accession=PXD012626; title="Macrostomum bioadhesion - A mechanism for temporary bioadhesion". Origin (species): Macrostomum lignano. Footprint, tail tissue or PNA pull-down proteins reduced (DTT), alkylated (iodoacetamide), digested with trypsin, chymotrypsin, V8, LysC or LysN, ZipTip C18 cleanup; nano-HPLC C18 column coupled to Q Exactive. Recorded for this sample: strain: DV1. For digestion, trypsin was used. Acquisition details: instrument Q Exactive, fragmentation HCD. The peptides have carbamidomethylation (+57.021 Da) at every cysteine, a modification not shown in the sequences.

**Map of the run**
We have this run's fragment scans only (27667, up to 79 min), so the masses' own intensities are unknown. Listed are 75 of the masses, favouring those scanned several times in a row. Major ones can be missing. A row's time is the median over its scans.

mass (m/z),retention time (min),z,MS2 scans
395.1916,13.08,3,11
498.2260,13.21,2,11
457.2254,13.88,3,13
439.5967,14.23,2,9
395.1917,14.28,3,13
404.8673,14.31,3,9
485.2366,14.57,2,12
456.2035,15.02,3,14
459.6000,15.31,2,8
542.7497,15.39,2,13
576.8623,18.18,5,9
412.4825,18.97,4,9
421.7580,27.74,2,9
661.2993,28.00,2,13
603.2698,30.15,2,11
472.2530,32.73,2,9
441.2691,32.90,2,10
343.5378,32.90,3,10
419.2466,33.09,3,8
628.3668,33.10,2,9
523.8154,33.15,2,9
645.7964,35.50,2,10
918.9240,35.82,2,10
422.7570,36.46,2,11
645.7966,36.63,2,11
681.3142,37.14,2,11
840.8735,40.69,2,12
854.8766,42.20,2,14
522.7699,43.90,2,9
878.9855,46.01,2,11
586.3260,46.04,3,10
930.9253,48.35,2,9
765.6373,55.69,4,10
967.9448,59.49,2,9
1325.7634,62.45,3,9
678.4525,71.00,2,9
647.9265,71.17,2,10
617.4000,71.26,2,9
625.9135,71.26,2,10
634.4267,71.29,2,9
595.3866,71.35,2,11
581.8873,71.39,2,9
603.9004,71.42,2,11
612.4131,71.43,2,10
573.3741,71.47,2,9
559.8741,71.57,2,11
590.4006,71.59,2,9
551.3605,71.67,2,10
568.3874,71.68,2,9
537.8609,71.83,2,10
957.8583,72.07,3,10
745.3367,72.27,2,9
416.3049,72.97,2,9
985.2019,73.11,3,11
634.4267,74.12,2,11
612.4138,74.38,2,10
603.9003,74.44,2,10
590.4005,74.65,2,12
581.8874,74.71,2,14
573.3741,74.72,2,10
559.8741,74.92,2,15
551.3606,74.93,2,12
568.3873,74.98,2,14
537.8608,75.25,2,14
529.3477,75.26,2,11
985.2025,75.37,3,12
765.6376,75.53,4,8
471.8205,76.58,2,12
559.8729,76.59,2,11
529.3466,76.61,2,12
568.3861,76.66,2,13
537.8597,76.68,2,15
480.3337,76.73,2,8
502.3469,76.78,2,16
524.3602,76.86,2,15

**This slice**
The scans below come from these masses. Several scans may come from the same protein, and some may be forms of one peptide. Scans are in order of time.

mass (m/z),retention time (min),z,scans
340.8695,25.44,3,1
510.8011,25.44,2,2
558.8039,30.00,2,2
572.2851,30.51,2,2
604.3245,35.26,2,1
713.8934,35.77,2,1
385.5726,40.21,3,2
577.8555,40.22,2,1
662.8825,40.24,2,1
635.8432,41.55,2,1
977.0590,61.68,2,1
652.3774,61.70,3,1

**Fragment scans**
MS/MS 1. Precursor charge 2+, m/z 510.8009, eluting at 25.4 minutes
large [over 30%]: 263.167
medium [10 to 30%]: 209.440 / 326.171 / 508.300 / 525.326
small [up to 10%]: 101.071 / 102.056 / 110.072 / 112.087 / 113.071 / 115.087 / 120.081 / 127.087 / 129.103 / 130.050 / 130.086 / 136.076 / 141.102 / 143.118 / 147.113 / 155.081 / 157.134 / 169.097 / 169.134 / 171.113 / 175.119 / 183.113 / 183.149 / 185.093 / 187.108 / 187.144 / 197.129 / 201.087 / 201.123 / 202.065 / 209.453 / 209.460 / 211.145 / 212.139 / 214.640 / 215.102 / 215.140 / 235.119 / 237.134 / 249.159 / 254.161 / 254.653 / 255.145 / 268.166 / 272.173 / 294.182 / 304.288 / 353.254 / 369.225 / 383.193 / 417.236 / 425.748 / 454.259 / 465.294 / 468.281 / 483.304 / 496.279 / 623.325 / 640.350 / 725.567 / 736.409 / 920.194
Possible peptides:
1. LGPLDPRPR	99%
From: Lethal giant larvae homologue 2 domain-containing protein (BOX15_Mlig021097g1, A0A267EPQ3)
Explained peaks: 112.087 [imm. R-NH3] | 127.087 [int GP-CO] | 143.118 [a2] | 155.081 [int GP] | 171.113 [b2] | 175.119 [y1] | 183.149 [int PL-CO] | 211.145 [int PL] | 254.161 [y2-H2O] | 254.653 [y4-NH3²⁺] | 255.145 [y2-NH3] | 263.167 [y4²⁺] | 268.166 [b3] | 272.173 [y2] | 326.171 [int PLD] | 383.193 [int GPLD] | 417.236 [y7-NH3²⁺] | 425.748 [y7²⁺] | 454.259 [y8²⁺] | 468.281 [a5] | 496.279 [b5] | 508.300 [y4-NH3] | 525.326 [y4] | 623.325 [y5-NH3] | 640.350 [y5] | 736.409 [y6-NH3]

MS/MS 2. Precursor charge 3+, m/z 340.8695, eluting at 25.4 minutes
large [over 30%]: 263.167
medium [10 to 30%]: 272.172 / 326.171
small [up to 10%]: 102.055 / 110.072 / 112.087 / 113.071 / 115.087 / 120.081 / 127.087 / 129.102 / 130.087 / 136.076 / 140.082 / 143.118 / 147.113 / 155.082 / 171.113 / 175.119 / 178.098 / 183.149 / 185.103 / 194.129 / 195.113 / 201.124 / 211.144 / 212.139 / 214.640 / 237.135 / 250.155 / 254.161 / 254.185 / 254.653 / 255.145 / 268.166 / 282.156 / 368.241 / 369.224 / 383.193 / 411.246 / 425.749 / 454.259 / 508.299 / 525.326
Same neutral mass as scan 1, at another charge and at about the same time. The peaks in common include that scan's b2, b3, y1, y2, y4, y4²⁺, y7²⁺ and y8²⁺.
Possible peptides:
1. LGPLDPRPR	99%
From: Lethal giant larvae homologue 2 domain-containing protein (BOX15_Mlig021097g1, A0A267EPQ3)
Explained peaks: 112.087 [imm. R-NH3] | 127.087 [int GP-CO] | 143.118 [a2] | 155.082 [int GP] | 171.113 [b2] | 175.119 [y1] | 183.149 [int PL-CO] | 211.144 [int PL] | 214.640 [y3²⁺] | 250.155 [b3-H2O] | 254.161 [y2-H2O] | 254.653 [y4-NH3²⁺] | 255.145 [y2-NH3] | 263.167 [y4²⁺] | 268.166 [b3] | 272.172 [y2] | 326.171 [int PLD] | 383.193 [int GPLD] | 411.246 [y3-NH3] | 425.749 [y7²⁺] | 454.259 [y8²⁺] | 508.299 [y4-NH3] | 525.326 [y4]

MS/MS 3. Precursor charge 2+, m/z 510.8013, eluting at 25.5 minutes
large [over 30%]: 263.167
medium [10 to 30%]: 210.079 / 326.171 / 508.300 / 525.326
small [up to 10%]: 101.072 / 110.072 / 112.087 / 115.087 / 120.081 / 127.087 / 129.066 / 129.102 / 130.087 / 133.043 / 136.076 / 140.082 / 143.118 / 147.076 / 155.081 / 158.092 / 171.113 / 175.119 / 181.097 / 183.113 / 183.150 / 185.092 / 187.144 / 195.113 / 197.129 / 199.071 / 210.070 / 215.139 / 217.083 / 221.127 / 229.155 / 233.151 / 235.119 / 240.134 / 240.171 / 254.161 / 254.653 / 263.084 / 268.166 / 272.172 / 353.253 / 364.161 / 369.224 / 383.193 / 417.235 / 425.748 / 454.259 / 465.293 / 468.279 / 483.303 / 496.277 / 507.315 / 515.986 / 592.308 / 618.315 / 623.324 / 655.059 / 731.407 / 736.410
The same precursor as scan 1 and at about the same time. The peaks in common include scan 1's b3, b5, y1, y2, y4, y4²⁺, y7²⁺ and y8²⁺.
Possible peptides:
1. LGPLDPRPR	98%
From: Lethal giant larvae homologue 2 domain-containing protein (BOX15_Mlig021097g1, A0A267EPQ3)
Explained peaks: 112.087 [imm. R-NH3] | 127.087 [int GP-CO] | 143.118 [a2] | 155.081 [int GP] | 158.092 [y1-NH3] | 171.113 [b2] | 175.119 [y1] | 240.171 [a3] | 254.161 [y2-H2O] | 254.653 [y4-NH3²⁺] | 263.167 [y4²⁺] | 268.166 [b3] | 272.172 [y2] | 326.171 [int PLD] | 383.193 [int GPLD] | 417.235 [y7-NH3²⁺] | 425.748 [y7²⁺] | 454.259 [y8²⁺] | 468.279 [a5] | 496.277 [b5] | 507.315 [y4-H2O] | 508.300 [y4-NH3] | 525.326 [y4] | 623.324 [y5-NH3] | 736.410 [y6-NH3]

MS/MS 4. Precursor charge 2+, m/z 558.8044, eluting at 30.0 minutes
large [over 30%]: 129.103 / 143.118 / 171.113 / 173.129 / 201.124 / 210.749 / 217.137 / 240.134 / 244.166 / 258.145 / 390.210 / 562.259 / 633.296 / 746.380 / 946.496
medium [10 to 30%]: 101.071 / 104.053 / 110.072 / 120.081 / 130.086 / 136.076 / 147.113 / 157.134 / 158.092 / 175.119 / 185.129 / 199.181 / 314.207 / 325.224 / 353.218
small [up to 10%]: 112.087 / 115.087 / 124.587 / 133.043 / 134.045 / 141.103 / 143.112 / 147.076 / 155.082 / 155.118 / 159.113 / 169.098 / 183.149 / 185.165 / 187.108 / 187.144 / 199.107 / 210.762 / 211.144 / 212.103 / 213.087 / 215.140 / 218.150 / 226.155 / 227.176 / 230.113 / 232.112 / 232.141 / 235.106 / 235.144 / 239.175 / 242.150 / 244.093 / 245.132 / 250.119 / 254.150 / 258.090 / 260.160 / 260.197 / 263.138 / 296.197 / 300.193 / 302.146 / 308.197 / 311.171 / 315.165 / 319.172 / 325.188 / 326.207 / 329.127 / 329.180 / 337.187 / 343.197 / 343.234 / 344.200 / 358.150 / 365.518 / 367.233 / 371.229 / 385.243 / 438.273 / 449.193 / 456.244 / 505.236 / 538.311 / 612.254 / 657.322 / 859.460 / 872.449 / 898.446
Possible peptides:
1. AVSLLAGDASGR	99%
From: Lethal giant larvae homologue 2 domain-containing protein (BOX15_Mlig021097g1, A0A267EPQ3)
Explained peaks: 112.087 [imm. R-NH3] | 143.118 [a2] | 157.134 [int LA-CO] | 158.092 [y1-NH3] | 159.113 [int VS-CO] | 169.098 [int VS-H2O] | 171.113 [b2] | 173.129 [int SL-CO] | 175.119 [y1] | 185.129 [int LA] | 187.108 [int VS] | 199.181 [int LL-CO] | 201.124 [int SL] | 227.176 [int LL] | 232.141 [y2] | 240.134 [b3-H2O] | 242.150 [int LAG] | 244.093 [int AGD] | 258.145 [b3] | 296.197 [int SLL-H2O] | 300.193 [int VSL] | 302.146 [y3-NH3] | 314.207 [int SLL] | 319.172 [y3] | 343.234 [a4] | 353.218 [b4-H2O] | 371.229 [b4] | 385.243 [int SLLA] | 390.210 [y4] | 505.236 [y5] | 562.259 [y6] | 633.296 [y7] | 746.380 [y8] | 859.460 [y9] | 946.496 [y10]

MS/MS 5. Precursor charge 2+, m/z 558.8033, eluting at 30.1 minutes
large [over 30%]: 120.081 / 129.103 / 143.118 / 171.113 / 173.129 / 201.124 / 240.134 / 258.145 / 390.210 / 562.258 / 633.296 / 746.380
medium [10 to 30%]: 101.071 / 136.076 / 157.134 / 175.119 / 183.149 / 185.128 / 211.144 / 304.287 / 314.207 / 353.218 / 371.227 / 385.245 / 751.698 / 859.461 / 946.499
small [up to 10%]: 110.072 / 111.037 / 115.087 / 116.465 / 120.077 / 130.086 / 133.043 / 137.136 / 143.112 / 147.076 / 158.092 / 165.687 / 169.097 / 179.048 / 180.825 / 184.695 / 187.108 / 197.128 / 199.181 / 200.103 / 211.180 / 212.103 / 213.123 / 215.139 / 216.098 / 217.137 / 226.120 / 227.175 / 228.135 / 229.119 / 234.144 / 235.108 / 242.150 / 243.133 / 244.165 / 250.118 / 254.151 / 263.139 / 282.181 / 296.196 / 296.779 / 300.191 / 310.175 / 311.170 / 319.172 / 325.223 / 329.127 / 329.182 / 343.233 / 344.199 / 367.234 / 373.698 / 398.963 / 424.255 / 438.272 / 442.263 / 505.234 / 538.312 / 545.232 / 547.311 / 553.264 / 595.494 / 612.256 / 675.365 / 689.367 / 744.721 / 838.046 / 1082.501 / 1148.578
Same precursor as scan 4 and at about the same time. Shared peaks include scan 4's y3, y4, y5, y6, y7, y8, y9 and y10.
Possible peptides:
1. AVSLLAGDASGR	99%
From: Lethal giant larvae homologue 2 domain-containing protein (BOX15_Mlig021097g1, A0A267EPQ3)
Explained peaks: 143.118 [a2] | 157.134 [int LA-CO] | 158.092 [y1-NH3] | 169.097 [int VS-H2O] | 171.113 [b2] | 173.129 [int SL-CO] | 175.119 [y1] | 185.128 [int LA] | 187.108 [int VS] | 199.181 [int LL-CO] | 201.124 [int SL] | 216.098 [int ASG] | 227.175 [int LL] | 240.134 [b3-H2O] | 242.150 [int LAG] | 258.145 [b3] | 282.181 [int VSL-H2O] | 296.196 [int SLL-H2O] | 300.191 [int VSL] | 314.207 [int SLL] | 319.172 [y3] | 343.233 [a4] | 353.218 [b4-H2O] | 371.227 [b4] | 373.698 [y8²⁺] | 385.245 [int SLLA] | 390.210 [y4] | 505.234 [y5] | 545.232 [y6-NH3] | 562.258 [y6] | 633.296 [y7] | 746.380 [y8] | 859.461 [y9] | 946.499 [y10]

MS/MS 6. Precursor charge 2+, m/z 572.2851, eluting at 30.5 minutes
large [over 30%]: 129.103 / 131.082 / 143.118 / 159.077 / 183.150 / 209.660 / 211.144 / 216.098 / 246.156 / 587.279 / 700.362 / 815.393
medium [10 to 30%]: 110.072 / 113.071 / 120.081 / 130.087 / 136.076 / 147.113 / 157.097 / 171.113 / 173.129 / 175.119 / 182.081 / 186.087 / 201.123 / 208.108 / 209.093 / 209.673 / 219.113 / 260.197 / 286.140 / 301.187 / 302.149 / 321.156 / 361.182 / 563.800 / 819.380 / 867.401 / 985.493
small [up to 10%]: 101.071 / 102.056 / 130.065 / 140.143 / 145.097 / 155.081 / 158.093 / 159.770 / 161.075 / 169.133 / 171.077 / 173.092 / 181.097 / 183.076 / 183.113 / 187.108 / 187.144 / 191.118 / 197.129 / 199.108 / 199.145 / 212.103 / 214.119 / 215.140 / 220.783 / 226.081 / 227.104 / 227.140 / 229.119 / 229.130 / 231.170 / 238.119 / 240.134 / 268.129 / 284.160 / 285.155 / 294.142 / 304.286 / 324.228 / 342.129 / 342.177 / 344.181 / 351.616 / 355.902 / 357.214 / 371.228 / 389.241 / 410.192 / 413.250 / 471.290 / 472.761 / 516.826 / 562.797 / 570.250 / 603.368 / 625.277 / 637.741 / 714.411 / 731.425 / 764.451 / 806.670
Possible peptides:
1. SAGLDLPEDAR	99%
From: Lethal giant larvae homologue 2 domain-containing protein (BOX15_Mlig021097g1, A0A267EPQ3)
Explained peaks: 102.056 [imm. E] | 131.082 [a2] | 158.093 [y1-NH3] | 159.077 [b2] | 175.119 [y1] | 216.098 [b3] | 229.130 [y2-NH3] | 246.156 [y2] | 286.140 [int GLD] | 294.142 [y5²⁺] | 342.129 [int PED] | 361.182 [y3] | 570.250 [y5-NH3] | 587.279 [y5] | 700.362 [y6] | 815.393 [y7] | 985.493 [y9]

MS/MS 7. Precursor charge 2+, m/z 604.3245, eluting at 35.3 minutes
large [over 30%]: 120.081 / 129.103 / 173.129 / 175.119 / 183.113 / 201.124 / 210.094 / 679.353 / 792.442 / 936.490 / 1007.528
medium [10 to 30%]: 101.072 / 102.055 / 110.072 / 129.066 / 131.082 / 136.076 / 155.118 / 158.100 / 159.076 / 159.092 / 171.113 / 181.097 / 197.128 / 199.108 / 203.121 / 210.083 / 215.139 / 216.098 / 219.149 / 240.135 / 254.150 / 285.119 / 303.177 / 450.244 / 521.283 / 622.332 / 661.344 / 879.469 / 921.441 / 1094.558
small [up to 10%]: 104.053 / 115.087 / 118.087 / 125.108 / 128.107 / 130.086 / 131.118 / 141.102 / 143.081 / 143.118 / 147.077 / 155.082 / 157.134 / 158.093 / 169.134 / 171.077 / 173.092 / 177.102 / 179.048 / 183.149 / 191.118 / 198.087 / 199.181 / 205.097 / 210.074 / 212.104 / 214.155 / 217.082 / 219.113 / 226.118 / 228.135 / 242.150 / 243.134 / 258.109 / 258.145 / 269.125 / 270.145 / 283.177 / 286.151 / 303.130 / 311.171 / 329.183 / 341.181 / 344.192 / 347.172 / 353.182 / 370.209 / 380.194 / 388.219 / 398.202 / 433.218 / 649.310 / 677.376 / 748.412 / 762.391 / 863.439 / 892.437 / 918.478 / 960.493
Possible peptides:
1. LSAGSLGTAFQR	99%
From: Lethal giant larvae homologue 2 domain-containing protein (BOX15_Mlig021097g1, A0A267EPQ3)
Explained peaks: 101.072 [imm. Q] | 120.081 [imm. F] | 129.066 [int AG] | 131.082 [int SA-CO] | 143.118 [int LG-CO] | 155.082 [int TA-H2O] | 158.093 [y1-NH3] | 159.076 [int SA] | 171.113 [int LG] | 173.092 [int TA] | 173.129 [a2] | 175.119 [y1] | 183.113 [b2-H2O] | 191.118 [int AF-CO] | 198.087 [int SAG-H2O] | 201.124 [b2] | 216.098 [int SAG] | 219.113 [int AF] | 240.135 [int GSL-H2O] | 254.150 [b3-H2O] | 258.145 [int GSL] | 286.151 [y2-NH3] | 303.130 [int SAGS] | 303.177 [y2] | 311.171 [b4-H2O] | 329.183 [b4] | 347.172 [int AFQ] | 398.202 [b5-H2O] | 433.218 [y3-NH3] | 450.244 [y3] | 521.283 [y4] | 622.332 [y5] | 661.344 [y6-H2O] | 679.353 [y6] | 792.442 [y7] | 879.469 [y8] | 918.478 [y9-H2O] | 936.490 [y9] | 1007.528 [y10] | 1094.558 [y11]

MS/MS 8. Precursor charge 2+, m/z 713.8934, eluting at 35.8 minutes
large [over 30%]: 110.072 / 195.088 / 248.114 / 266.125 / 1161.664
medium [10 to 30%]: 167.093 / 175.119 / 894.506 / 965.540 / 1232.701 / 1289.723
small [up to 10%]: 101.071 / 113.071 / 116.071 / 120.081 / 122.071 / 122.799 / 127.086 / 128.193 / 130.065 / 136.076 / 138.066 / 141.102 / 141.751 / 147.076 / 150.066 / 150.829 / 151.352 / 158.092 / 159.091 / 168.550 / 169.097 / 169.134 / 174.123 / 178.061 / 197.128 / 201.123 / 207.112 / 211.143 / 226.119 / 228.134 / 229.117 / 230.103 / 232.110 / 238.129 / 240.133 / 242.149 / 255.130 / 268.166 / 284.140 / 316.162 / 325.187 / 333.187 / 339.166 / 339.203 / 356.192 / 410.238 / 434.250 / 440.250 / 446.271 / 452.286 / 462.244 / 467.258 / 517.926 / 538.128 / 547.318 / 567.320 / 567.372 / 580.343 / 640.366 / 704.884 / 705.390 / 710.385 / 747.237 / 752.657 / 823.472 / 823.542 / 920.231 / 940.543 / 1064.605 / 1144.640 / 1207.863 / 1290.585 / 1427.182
Possible peptides:
1. HGAPVAALYTLSAR	99%
From: Lethal giant larvae homologue 2 domain-containing protein (BOX15_Mlig021097g1, A0A267EPQ3)
Explained peaks: 110.072 [imm. H] | 136.076 [imm. Y] | 141.102 [int AP-CO] | 158.092 [y1-NH3] | 167.093 [a2] | 169.097 [int AP] | 169.134 [int PV-CO] | 175.119 [y1] | 195.088 [b2] | 197.128 [int PV] | 201.123 [int LS] | 226.119 [int GAP] | 238.129 [a3] | 242.149 [int VAA] | 248.114 [b3-H2O] | 266.125 [b3] | 268.166 [int APV] | 316.162 [y3-NH3] | 325.187 [int GAPV] | 333.187 [y3] | 339.203 [int APVA] | 434.250 [a5] | 446.271 [y4] | 452.286 [int PVAAL] | 462.244 [b5] | 547.318 [y5] | 704.884 [parent-H2O²⁺] | 705.390 [parent-NH3²⁺] | 710.385 [y6] | 823.472 [y7] | 894.506 [y8] | 965.540 [y9] | 1064.605 [y10] | 1144.640 [y11-NH3] | 1161.664 [y11] | 1232.701 [y12] | 1289.723 [y13]

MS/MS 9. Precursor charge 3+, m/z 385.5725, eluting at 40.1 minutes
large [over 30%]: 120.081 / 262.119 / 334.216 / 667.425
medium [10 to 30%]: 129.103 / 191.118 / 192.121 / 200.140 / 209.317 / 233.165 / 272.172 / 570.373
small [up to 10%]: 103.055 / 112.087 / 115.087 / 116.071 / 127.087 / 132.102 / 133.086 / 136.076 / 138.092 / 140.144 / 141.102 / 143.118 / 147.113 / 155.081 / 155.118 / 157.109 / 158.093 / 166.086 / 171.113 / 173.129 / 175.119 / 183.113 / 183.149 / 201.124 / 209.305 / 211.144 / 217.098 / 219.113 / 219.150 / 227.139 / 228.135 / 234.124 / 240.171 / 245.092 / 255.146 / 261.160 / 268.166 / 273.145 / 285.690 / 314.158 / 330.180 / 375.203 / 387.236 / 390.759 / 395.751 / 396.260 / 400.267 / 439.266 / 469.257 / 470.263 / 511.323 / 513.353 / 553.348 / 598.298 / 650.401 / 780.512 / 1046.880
Possible peptides:
1. LFNLPGLKPR	99%
From: Lethal giant larvae homologue 2 domain-containing protein (BOX15_Mlig021097g1, A0A267EPQ3)
Explained peaks: 112.087 [imm. R-NH3] | 120.081 [imm. F] | 127.087 [int PG-CO] | 143.118 [int GL-CO] | 155.081 [int PG] | 157.109 [y1-H2O] | 158.093 [y1-NH3] | 171.113 [int GL] | 175.119 [y1] | 183.149 [int LP-CO] | 192.121 [y3-NH3²⁺] | 200.140 [int NL-CO] | 211.144 [int LP] | 228.135 [int NL] | 233.165 [a2] | 234.124 [int FN-CO] | 255.146 [y2-NH3] | 261.160 [b2] | 262.119 [int FN] | 268.166 [int LPG] | 272.172 [y2] | 285.690 [y5²⁺] | 334.216 [y6²⁺] | 375.203 [b3] | 390.759 [y7²⁺] | 396.260 [int PGLK] | 400.267 [y3] | 439.266 [y8-NH3²⁺] | 513.353 [y4] | 553.348 [y5-NH3] | 570.373 [y5] | 650.401 [y6-NH3] | 667.425 [y6] | 780.512 [y7]

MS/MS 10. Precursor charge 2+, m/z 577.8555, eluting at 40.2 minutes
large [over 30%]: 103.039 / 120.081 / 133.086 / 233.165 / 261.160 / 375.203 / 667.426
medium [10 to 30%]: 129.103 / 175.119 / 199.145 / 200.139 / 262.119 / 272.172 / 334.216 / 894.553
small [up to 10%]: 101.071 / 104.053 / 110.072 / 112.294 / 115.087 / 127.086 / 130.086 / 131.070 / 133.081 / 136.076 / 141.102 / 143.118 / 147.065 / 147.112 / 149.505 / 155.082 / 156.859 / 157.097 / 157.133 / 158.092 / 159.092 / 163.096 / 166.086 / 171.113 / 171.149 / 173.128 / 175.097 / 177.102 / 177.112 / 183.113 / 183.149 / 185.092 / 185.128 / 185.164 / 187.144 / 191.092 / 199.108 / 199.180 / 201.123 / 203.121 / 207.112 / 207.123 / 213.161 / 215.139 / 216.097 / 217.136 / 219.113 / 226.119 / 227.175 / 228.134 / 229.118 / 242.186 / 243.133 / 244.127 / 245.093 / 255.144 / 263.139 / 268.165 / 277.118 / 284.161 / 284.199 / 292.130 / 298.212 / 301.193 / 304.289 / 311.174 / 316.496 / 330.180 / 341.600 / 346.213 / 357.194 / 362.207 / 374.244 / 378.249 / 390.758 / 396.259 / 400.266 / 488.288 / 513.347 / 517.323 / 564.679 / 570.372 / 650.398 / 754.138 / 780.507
The same neutral mass as scan 9, at another charge and at about the same time. Recurring here: scan 9's y2, y3, y4, y5, y6, y6²⁺, y7 and y7²⁺.
Possible peptides:
1. LFNLPGLKPR	99%
From: Lethal giant larvae homologue 2 domain-containing protein (BOX15_Mlig021097g1, A0A267EPQ3)
Explained peaks: 120.081 [imm. F] | 127.086 [int PG-CO] | 143.118 [int GL-CO] | 155.082 [int PG] | 158.092 [y1-NH3] | 171.113 [int GL] | 175.119 [y1] | 200.139 [int NL-CO] | 228.134 [int NL] | 233.165 [a2] | 242.186 [int LK] | 255.144 [y2-NH3] | 261.160 [b2] | 262.119 [int FN] | 268.165 [int LPG] | 272.172 [y2] | 334.216 [y6²⁺] | 357.194 [b3-H2O] | 375.203 [b3] | 390.758 [y7²⁺] | 396.259 [int PGLK] | 400.266 [y3] | 488.288 [b4] | 513.347 [y4] | 570.372 [y5] | 650.398 [y6-NH3] | 667.426 [y6] | 780.507 [y7] | 894.553 [y8]

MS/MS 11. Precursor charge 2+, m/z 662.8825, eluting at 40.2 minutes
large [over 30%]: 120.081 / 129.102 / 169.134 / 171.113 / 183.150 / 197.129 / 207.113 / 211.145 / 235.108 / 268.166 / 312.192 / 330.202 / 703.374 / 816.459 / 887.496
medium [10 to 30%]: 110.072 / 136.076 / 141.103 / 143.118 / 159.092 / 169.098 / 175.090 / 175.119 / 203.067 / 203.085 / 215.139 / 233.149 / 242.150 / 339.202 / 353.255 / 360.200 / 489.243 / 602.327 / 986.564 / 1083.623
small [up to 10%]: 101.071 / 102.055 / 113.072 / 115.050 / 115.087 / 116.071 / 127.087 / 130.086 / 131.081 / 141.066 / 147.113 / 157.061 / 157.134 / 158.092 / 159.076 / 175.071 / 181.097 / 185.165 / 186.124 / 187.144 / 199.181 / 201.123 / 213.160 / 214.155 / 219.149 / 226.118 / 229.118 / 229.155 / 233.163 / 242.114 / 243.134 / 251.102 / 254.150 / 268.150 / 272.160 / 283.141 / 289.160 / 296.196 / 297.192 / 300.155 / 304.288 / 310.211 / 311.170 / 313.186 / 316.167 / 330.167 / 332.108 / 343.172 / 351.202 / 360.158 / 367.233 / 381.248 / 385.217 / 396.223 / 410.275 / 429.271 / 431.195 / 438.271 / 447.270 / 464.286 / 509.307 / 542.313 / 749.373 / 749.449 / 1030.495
Possible peptides:
1. LGAPVALTLEAGGR	99%
From: Lethal giant larvae homologue 2 domain-containing protein (BOX15_Mlig021097g1, A0A267EPQ3)
Explained peaks: 102.055 [imm. E] | 143.118 [a2] | 158.092 [y1-NH3] | 171.113 [b2] | 175.119 [y1] | 214.155 [a3] | 226.118 [int GAP] | 242.150 [b3] | 268.166 [int APV] | 289.160 [y3] | 339.202 [b4] | 343.172 [y4-NH3] | 360.200 [y4] | 381.248 [int PVAL] | 410.275 [a5] | 438.271 [b5] | 489.243 [y5] | 509.307 [b6] | 542.313 [y11²⁺] | 602.327 [y6] | 703.374 [y7] | 816.459 [y8] | 887.496 [y9] | 986.564 [y10] | 1083.623 [y11]

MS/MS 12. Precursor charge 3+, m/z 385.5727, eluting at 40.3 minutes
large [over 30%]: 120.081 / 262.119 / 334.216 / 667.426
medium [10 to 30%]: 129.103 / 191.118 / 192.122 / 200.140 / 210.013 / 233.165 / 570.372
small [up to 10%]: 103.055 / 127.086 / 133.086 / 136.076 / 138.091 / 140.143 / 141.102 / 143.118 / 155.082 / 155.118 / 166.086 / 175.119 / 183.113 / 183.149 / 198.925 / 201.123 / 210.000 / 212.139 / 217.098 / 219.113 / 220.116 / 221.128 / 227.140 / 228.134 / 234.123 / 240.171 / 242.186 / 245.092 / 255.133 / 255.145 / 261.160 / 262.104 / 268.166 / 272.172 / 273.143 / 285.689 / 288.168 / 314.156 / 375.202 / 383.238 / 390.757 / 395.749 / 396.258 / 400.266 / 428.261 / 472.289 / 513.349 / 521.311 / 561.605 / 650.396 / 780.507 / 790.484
Same neutral mass as scan 10, in a different charge state and at about the same time. Shared peaks include scan 10's y2, y3, y4, y5, y6, y6²⁺, y7 and y7²⁺.
Possible peptides:
1. LFNLPGLKPR	99%
From: Lethal giant larvae homologue 2 domain-containing protein (BOX15_Mlig021097g1, A0A267EPQ3)
Explained peaks: 120.081 [imm. F] | 127.086 [int PG-CO] | 155.082 [int PG] | 175.119 [y1] | 192.122 [y3-NH3²⁺] | 200.140 [int NL-CO] | 228.134 [int NL] | 233.165 [a2] | 234.123 [int FN-CO] | 242.186 [int LK] | 255.145 [y2-NH3] | 261.160 [b2] | 262.119 [int FN] | 268.166 [int LPG] | 272.172 [y2] | 285.689 [y5²⁺] | 334.216 [y6²⁺] | 375.202 [b3] | 383.238 [y3-NH3] | 390.757 [y7²⁺] | 396.258 [int PGLK] | 400.266 [y3] | 513.349 [y4] | 521.311 [y9²⁺] | 570.372 [y5] | 650.396 [y6-NH3] | 667.426 [y6] | 780.507 [y7]

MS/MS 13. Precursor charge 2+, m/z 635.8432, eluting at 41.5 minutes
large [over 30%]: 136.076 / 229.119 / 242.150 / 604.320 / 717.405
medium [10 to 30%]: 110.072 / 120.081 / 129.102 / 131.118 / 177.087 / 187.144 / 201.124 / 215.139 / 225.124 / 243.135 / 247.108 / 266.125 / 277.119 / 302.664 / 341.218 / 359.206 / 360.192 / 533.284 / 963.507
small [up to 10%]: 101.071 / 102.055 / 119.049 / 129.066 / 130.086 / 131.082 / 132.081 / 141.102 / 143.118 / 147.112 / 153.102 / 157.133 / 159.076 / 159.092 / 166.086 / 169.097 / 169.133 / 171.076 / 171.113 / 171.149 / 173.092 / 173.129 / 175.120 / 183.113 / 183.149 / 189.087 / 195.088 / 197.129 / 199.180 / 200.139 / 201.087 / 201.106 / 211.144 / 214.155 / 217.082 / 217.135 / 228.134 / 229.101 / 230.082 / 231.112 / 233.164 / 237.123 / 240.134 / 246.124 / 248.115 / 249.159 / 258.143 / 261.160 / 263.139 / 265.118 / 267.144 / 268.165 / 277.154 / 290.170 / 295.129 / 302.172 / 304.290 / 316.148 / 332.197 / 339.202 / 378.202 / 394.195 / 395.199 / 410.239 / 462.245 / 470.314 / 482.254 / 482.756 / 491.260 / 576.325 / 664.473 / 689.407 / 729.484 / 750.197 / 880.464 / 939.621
Relative to scan 8, the neutral mass is about 156.10 Da lighter. The peaks in common include scan 8's b2, b3 and b5. Moved by the same mass: scan 8's y3 to 177.087 (y2 here), y4 to 290.170 (y3 here).
Possible peptides:
1. HGAPVAALYTLSA	99%
From: Lethal giant larvae homologue 2 domain-containing protein (BOX15_Mlig021097g1, A0A267EPQ3)
Explained peaks: 110.072 [imm. H] | 136.076 [imm. Y] | 159.076 [y2-H2O] | 177.087 [y2] | 195.088 [b2] | 242.150 [int VAA] | 248.115 [b3-H2O] | 258.143 [b6-H2O²⁺] | 266.125 [b3] | 267.144 [b6²⁺] | 268.165 [int APV] | 290.170 [y3] | 302.172 [int TLS] | 302.664 [b7²⁺] | 339.202 [int APVA] | 359.206 [b8²⁺] | 360.192 [int LYT-H2O] | 378.202 [int LYT] | 462.245 [b5] | 482.254 [b10-H2O²⁺] | 482.756 [b10-H2O²⁺+i] | 491.260 [b10²⁺] | 533.284 [b6] | 576.325 [a7] | 604.320 [b7] | 689.407 [a8] | 717.405 [b8] | 880.464 [b9] | 963.507 [b10-H2O]

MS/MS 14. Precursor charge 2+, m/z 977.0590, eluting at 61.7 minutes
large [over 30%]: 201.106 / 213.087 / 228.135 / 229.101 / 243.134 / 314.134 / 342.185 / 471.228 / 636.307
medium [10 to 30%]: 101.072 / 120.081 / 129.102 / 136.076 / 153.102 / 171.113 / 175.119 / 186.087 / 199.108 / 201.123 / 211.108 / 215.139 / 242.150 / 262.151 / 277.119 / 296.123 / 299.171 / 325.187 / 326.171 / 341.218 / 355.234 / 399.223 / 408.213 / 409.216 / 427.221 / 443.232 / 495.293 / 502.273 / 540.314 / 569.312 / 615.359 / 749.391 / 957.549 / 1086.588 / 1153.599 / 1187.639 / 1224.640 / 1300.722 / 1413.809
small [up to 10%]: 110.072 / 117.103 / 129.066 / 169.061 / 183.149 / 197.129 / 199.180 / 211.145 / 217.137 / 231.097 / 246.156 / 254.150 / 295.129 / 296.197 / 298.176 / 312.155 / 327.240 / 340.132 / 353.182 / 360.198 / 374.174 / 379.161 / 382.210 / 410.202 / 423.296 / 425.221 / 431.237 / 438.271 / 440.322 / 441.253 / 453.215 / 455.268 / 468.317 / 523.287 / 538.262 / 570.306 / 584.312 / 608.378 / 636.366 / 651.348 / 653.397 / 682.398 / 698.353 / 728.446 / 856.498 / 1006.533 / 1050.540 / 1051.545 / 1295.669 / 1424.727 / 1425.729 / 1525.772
Possible peptides:
1. GQIGALLLTETQLIAANAR	99%
From: Lethal giant larvae homologue 2 domain-containing protein (BOX15_Mlig021097g1, A0A267EPQ3)
Explained peaks: 101.072 [imm. Q] | 169.061 [b2-NH3] | 175.119 [y1] | 186.087 [b2] | 246.156 [y2] | 299.171 [b3] | 360.198 [y3] | 409.216 [b5-H2O] | 410.202 [b5-NH3] | 431.237 [y4] | 502.273 [y5] | 523.287 [b6-NH3] | 540.314 [b6] | 615.359 [y6] | 636.366 [b7-NH3] | 653.397 [b7] | 728.446 [y7] | 856.498 [y8] | 957.549 [y9] | 1086.588 [y10] | 1187.639 [y11] | 1300.722 [y12] | 1413.809 [y13]

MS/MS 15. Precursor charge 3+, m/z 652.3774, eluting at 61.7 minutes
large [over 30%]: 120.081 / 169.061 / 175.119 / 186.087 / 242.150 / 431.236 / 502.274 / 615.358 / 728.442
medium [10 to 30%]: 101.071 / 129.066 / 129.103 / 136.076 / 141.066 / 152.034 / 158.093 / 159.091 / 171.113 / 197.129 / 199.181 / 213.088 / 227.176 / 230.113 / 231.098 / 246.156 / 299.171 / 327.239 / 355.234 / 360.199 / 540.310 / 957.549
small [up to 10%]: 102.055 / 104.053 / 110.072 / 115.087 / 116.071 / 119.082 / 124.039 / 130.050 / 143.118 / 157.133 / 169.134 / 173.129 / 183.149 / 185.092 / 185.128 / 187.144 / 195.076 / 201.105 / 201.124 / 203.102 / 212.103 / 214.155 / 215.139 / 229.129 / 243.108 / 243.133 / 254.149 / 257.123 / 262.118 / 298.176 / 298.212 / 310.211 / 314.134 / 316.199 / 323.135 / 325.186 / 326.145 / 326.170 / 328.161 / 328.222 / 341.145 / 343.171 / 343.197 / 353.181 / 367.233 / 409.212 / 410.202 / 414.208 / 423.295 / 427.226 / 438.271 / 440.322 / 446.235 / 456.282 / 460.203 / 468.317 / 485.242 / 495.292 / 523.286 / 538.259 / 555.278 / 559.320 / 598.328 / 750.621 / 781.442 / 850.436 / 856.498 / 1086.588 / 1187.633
Possible peptides:
1. GQIGALLLTETQLIAANAR via the M+2 peak	99%
From: Lethal giant larvae homologue 2 domain-containing protein (BOX15_Mlig021097g1, A0A267EPQ3)
Explained peaks: 101.071 [imm. Q] | 102.055 [imm. E] | 129.066 [int GA] | 143.118 [int IG-CO] | 157.133 [int AL-CO] | 158.093 [a2] | 169.061 [b2-NH3] | 171.113 [int IG] | 175.119 [y1] | 185.128 [int AL] | 186.087 [b2] | 187.144 [int LT-CO] | 197.129 [int LT-H2O] | 199.181 [int LL-CO] | 203.102 [int TE-CO] | 212.103 [int TQ-H2O] | 213.088 [int TE-H2O] | 214.155 [int QI-CO] | 215.139 [int LT] | 227.176 [int LL] | 229.129 [y2-NH3] | 230.113 [int TQ] | 231.098 [int TE] | 242.150 [int QI] | 246.156 [y2] | 257.123 [int AAN] | 298.212 [int ALL] | 299.171 [b3] | 310.211 [int LLT-H2O] | 325.186 [int TQL-H2O] | 328.161 [int AANA] | 328.222 [int LLT] | 343.171 [y3-NH3] | 343.197 [int TQL] | 355.234 [int QLI] | 360.199 [y3] | 410.202 [b5-NH3] | 414.208 [y4-NH3] | 427.226 [b5] | 431.236 [y4] | 456.282 [int TQLI] | 460.203 [int TETQ] | 485.242 [y5-NH3] | 502.274 [y5] | 523.286 [b6-NH3] | 540.310 [b6] | 598.328 [y6-NH3] | 615.358 [y6] | 728.442 [y7] | 856.498 [y8] | 957.549 [y9] | 1086.588 [y10] | 1187.633 [y11]

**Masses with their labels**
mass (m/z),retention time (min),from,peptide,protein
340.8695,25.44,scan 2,LGPLDPRPR,Lethal giant larvae homologue 2 domain-containing protein (A0A267EPQ3)
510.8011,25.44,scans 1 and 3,LGPLDPRPR,Lethal giant larvae homologue 2 domain-containing protein (A0A267EPQ3)
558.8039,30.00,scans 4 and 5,AVSLLAGDASGR,Lethal giant larvae homologue 2 domain-containing protein (A0A267EPQ3)
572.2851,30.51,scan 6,SAGLDLPEDAR,Lethal giant larvae homologue 2 domain-containing protein (A0A267EPQ3)
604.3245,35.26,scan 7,LSAGSLGTAFQR,Lethal giant larvae homologue 2 domain-containing protein (A0A267EPQ3)
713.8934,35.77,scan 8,HGAPVAALYTLSAR,Lethal giant larvae homologue 2 domain-containing protein (A0A267EPQ3)
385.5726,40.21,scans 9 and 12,LFNLPGLKPR,Lethal giant larvae homologue 2 domain-containing protein (A0A267EPQ3)
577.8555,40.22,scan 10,LFNLPGLKPR,Lethal giant larvae homologue 2 domain-containing protein (A0A267EPQ3)
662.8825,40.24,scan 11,LGAPVALTLEAGGR,Lethal giant larvae homologue 2 domain-containing protein (A0A267EPQ3)
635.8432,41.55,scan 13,HGAPVAALYTLSA,Lethal giant larvae homologue 2 domain-containing protein (A0A267EPQ3)
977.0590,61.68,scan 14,GQIGALLLTETQLIAANAR,Lethal giant larvae homologue 2 domain-containing protein (A0A267EPQ3)
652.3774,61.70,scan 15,GQIGALLLTETQLIAANAR via the M+2 peak,Lethal giant larvae homologue 2 domain-containing protein (A0A267EPQ3)

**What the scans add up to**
- Scans 1, 2, 3, 4, 5, 6, 7, 8, 9, 10, 11, 12, 13, 14 and 15: 9 peptides of Lethal giant larvae homologue 2 domain-containing protein (BOX15_Mlig021097g1, A0A267EPQ3). These scans cover residues 888-927, 988-1001, 1028-1037, 1105-1118 and 1125-1147 of its 1290 residues.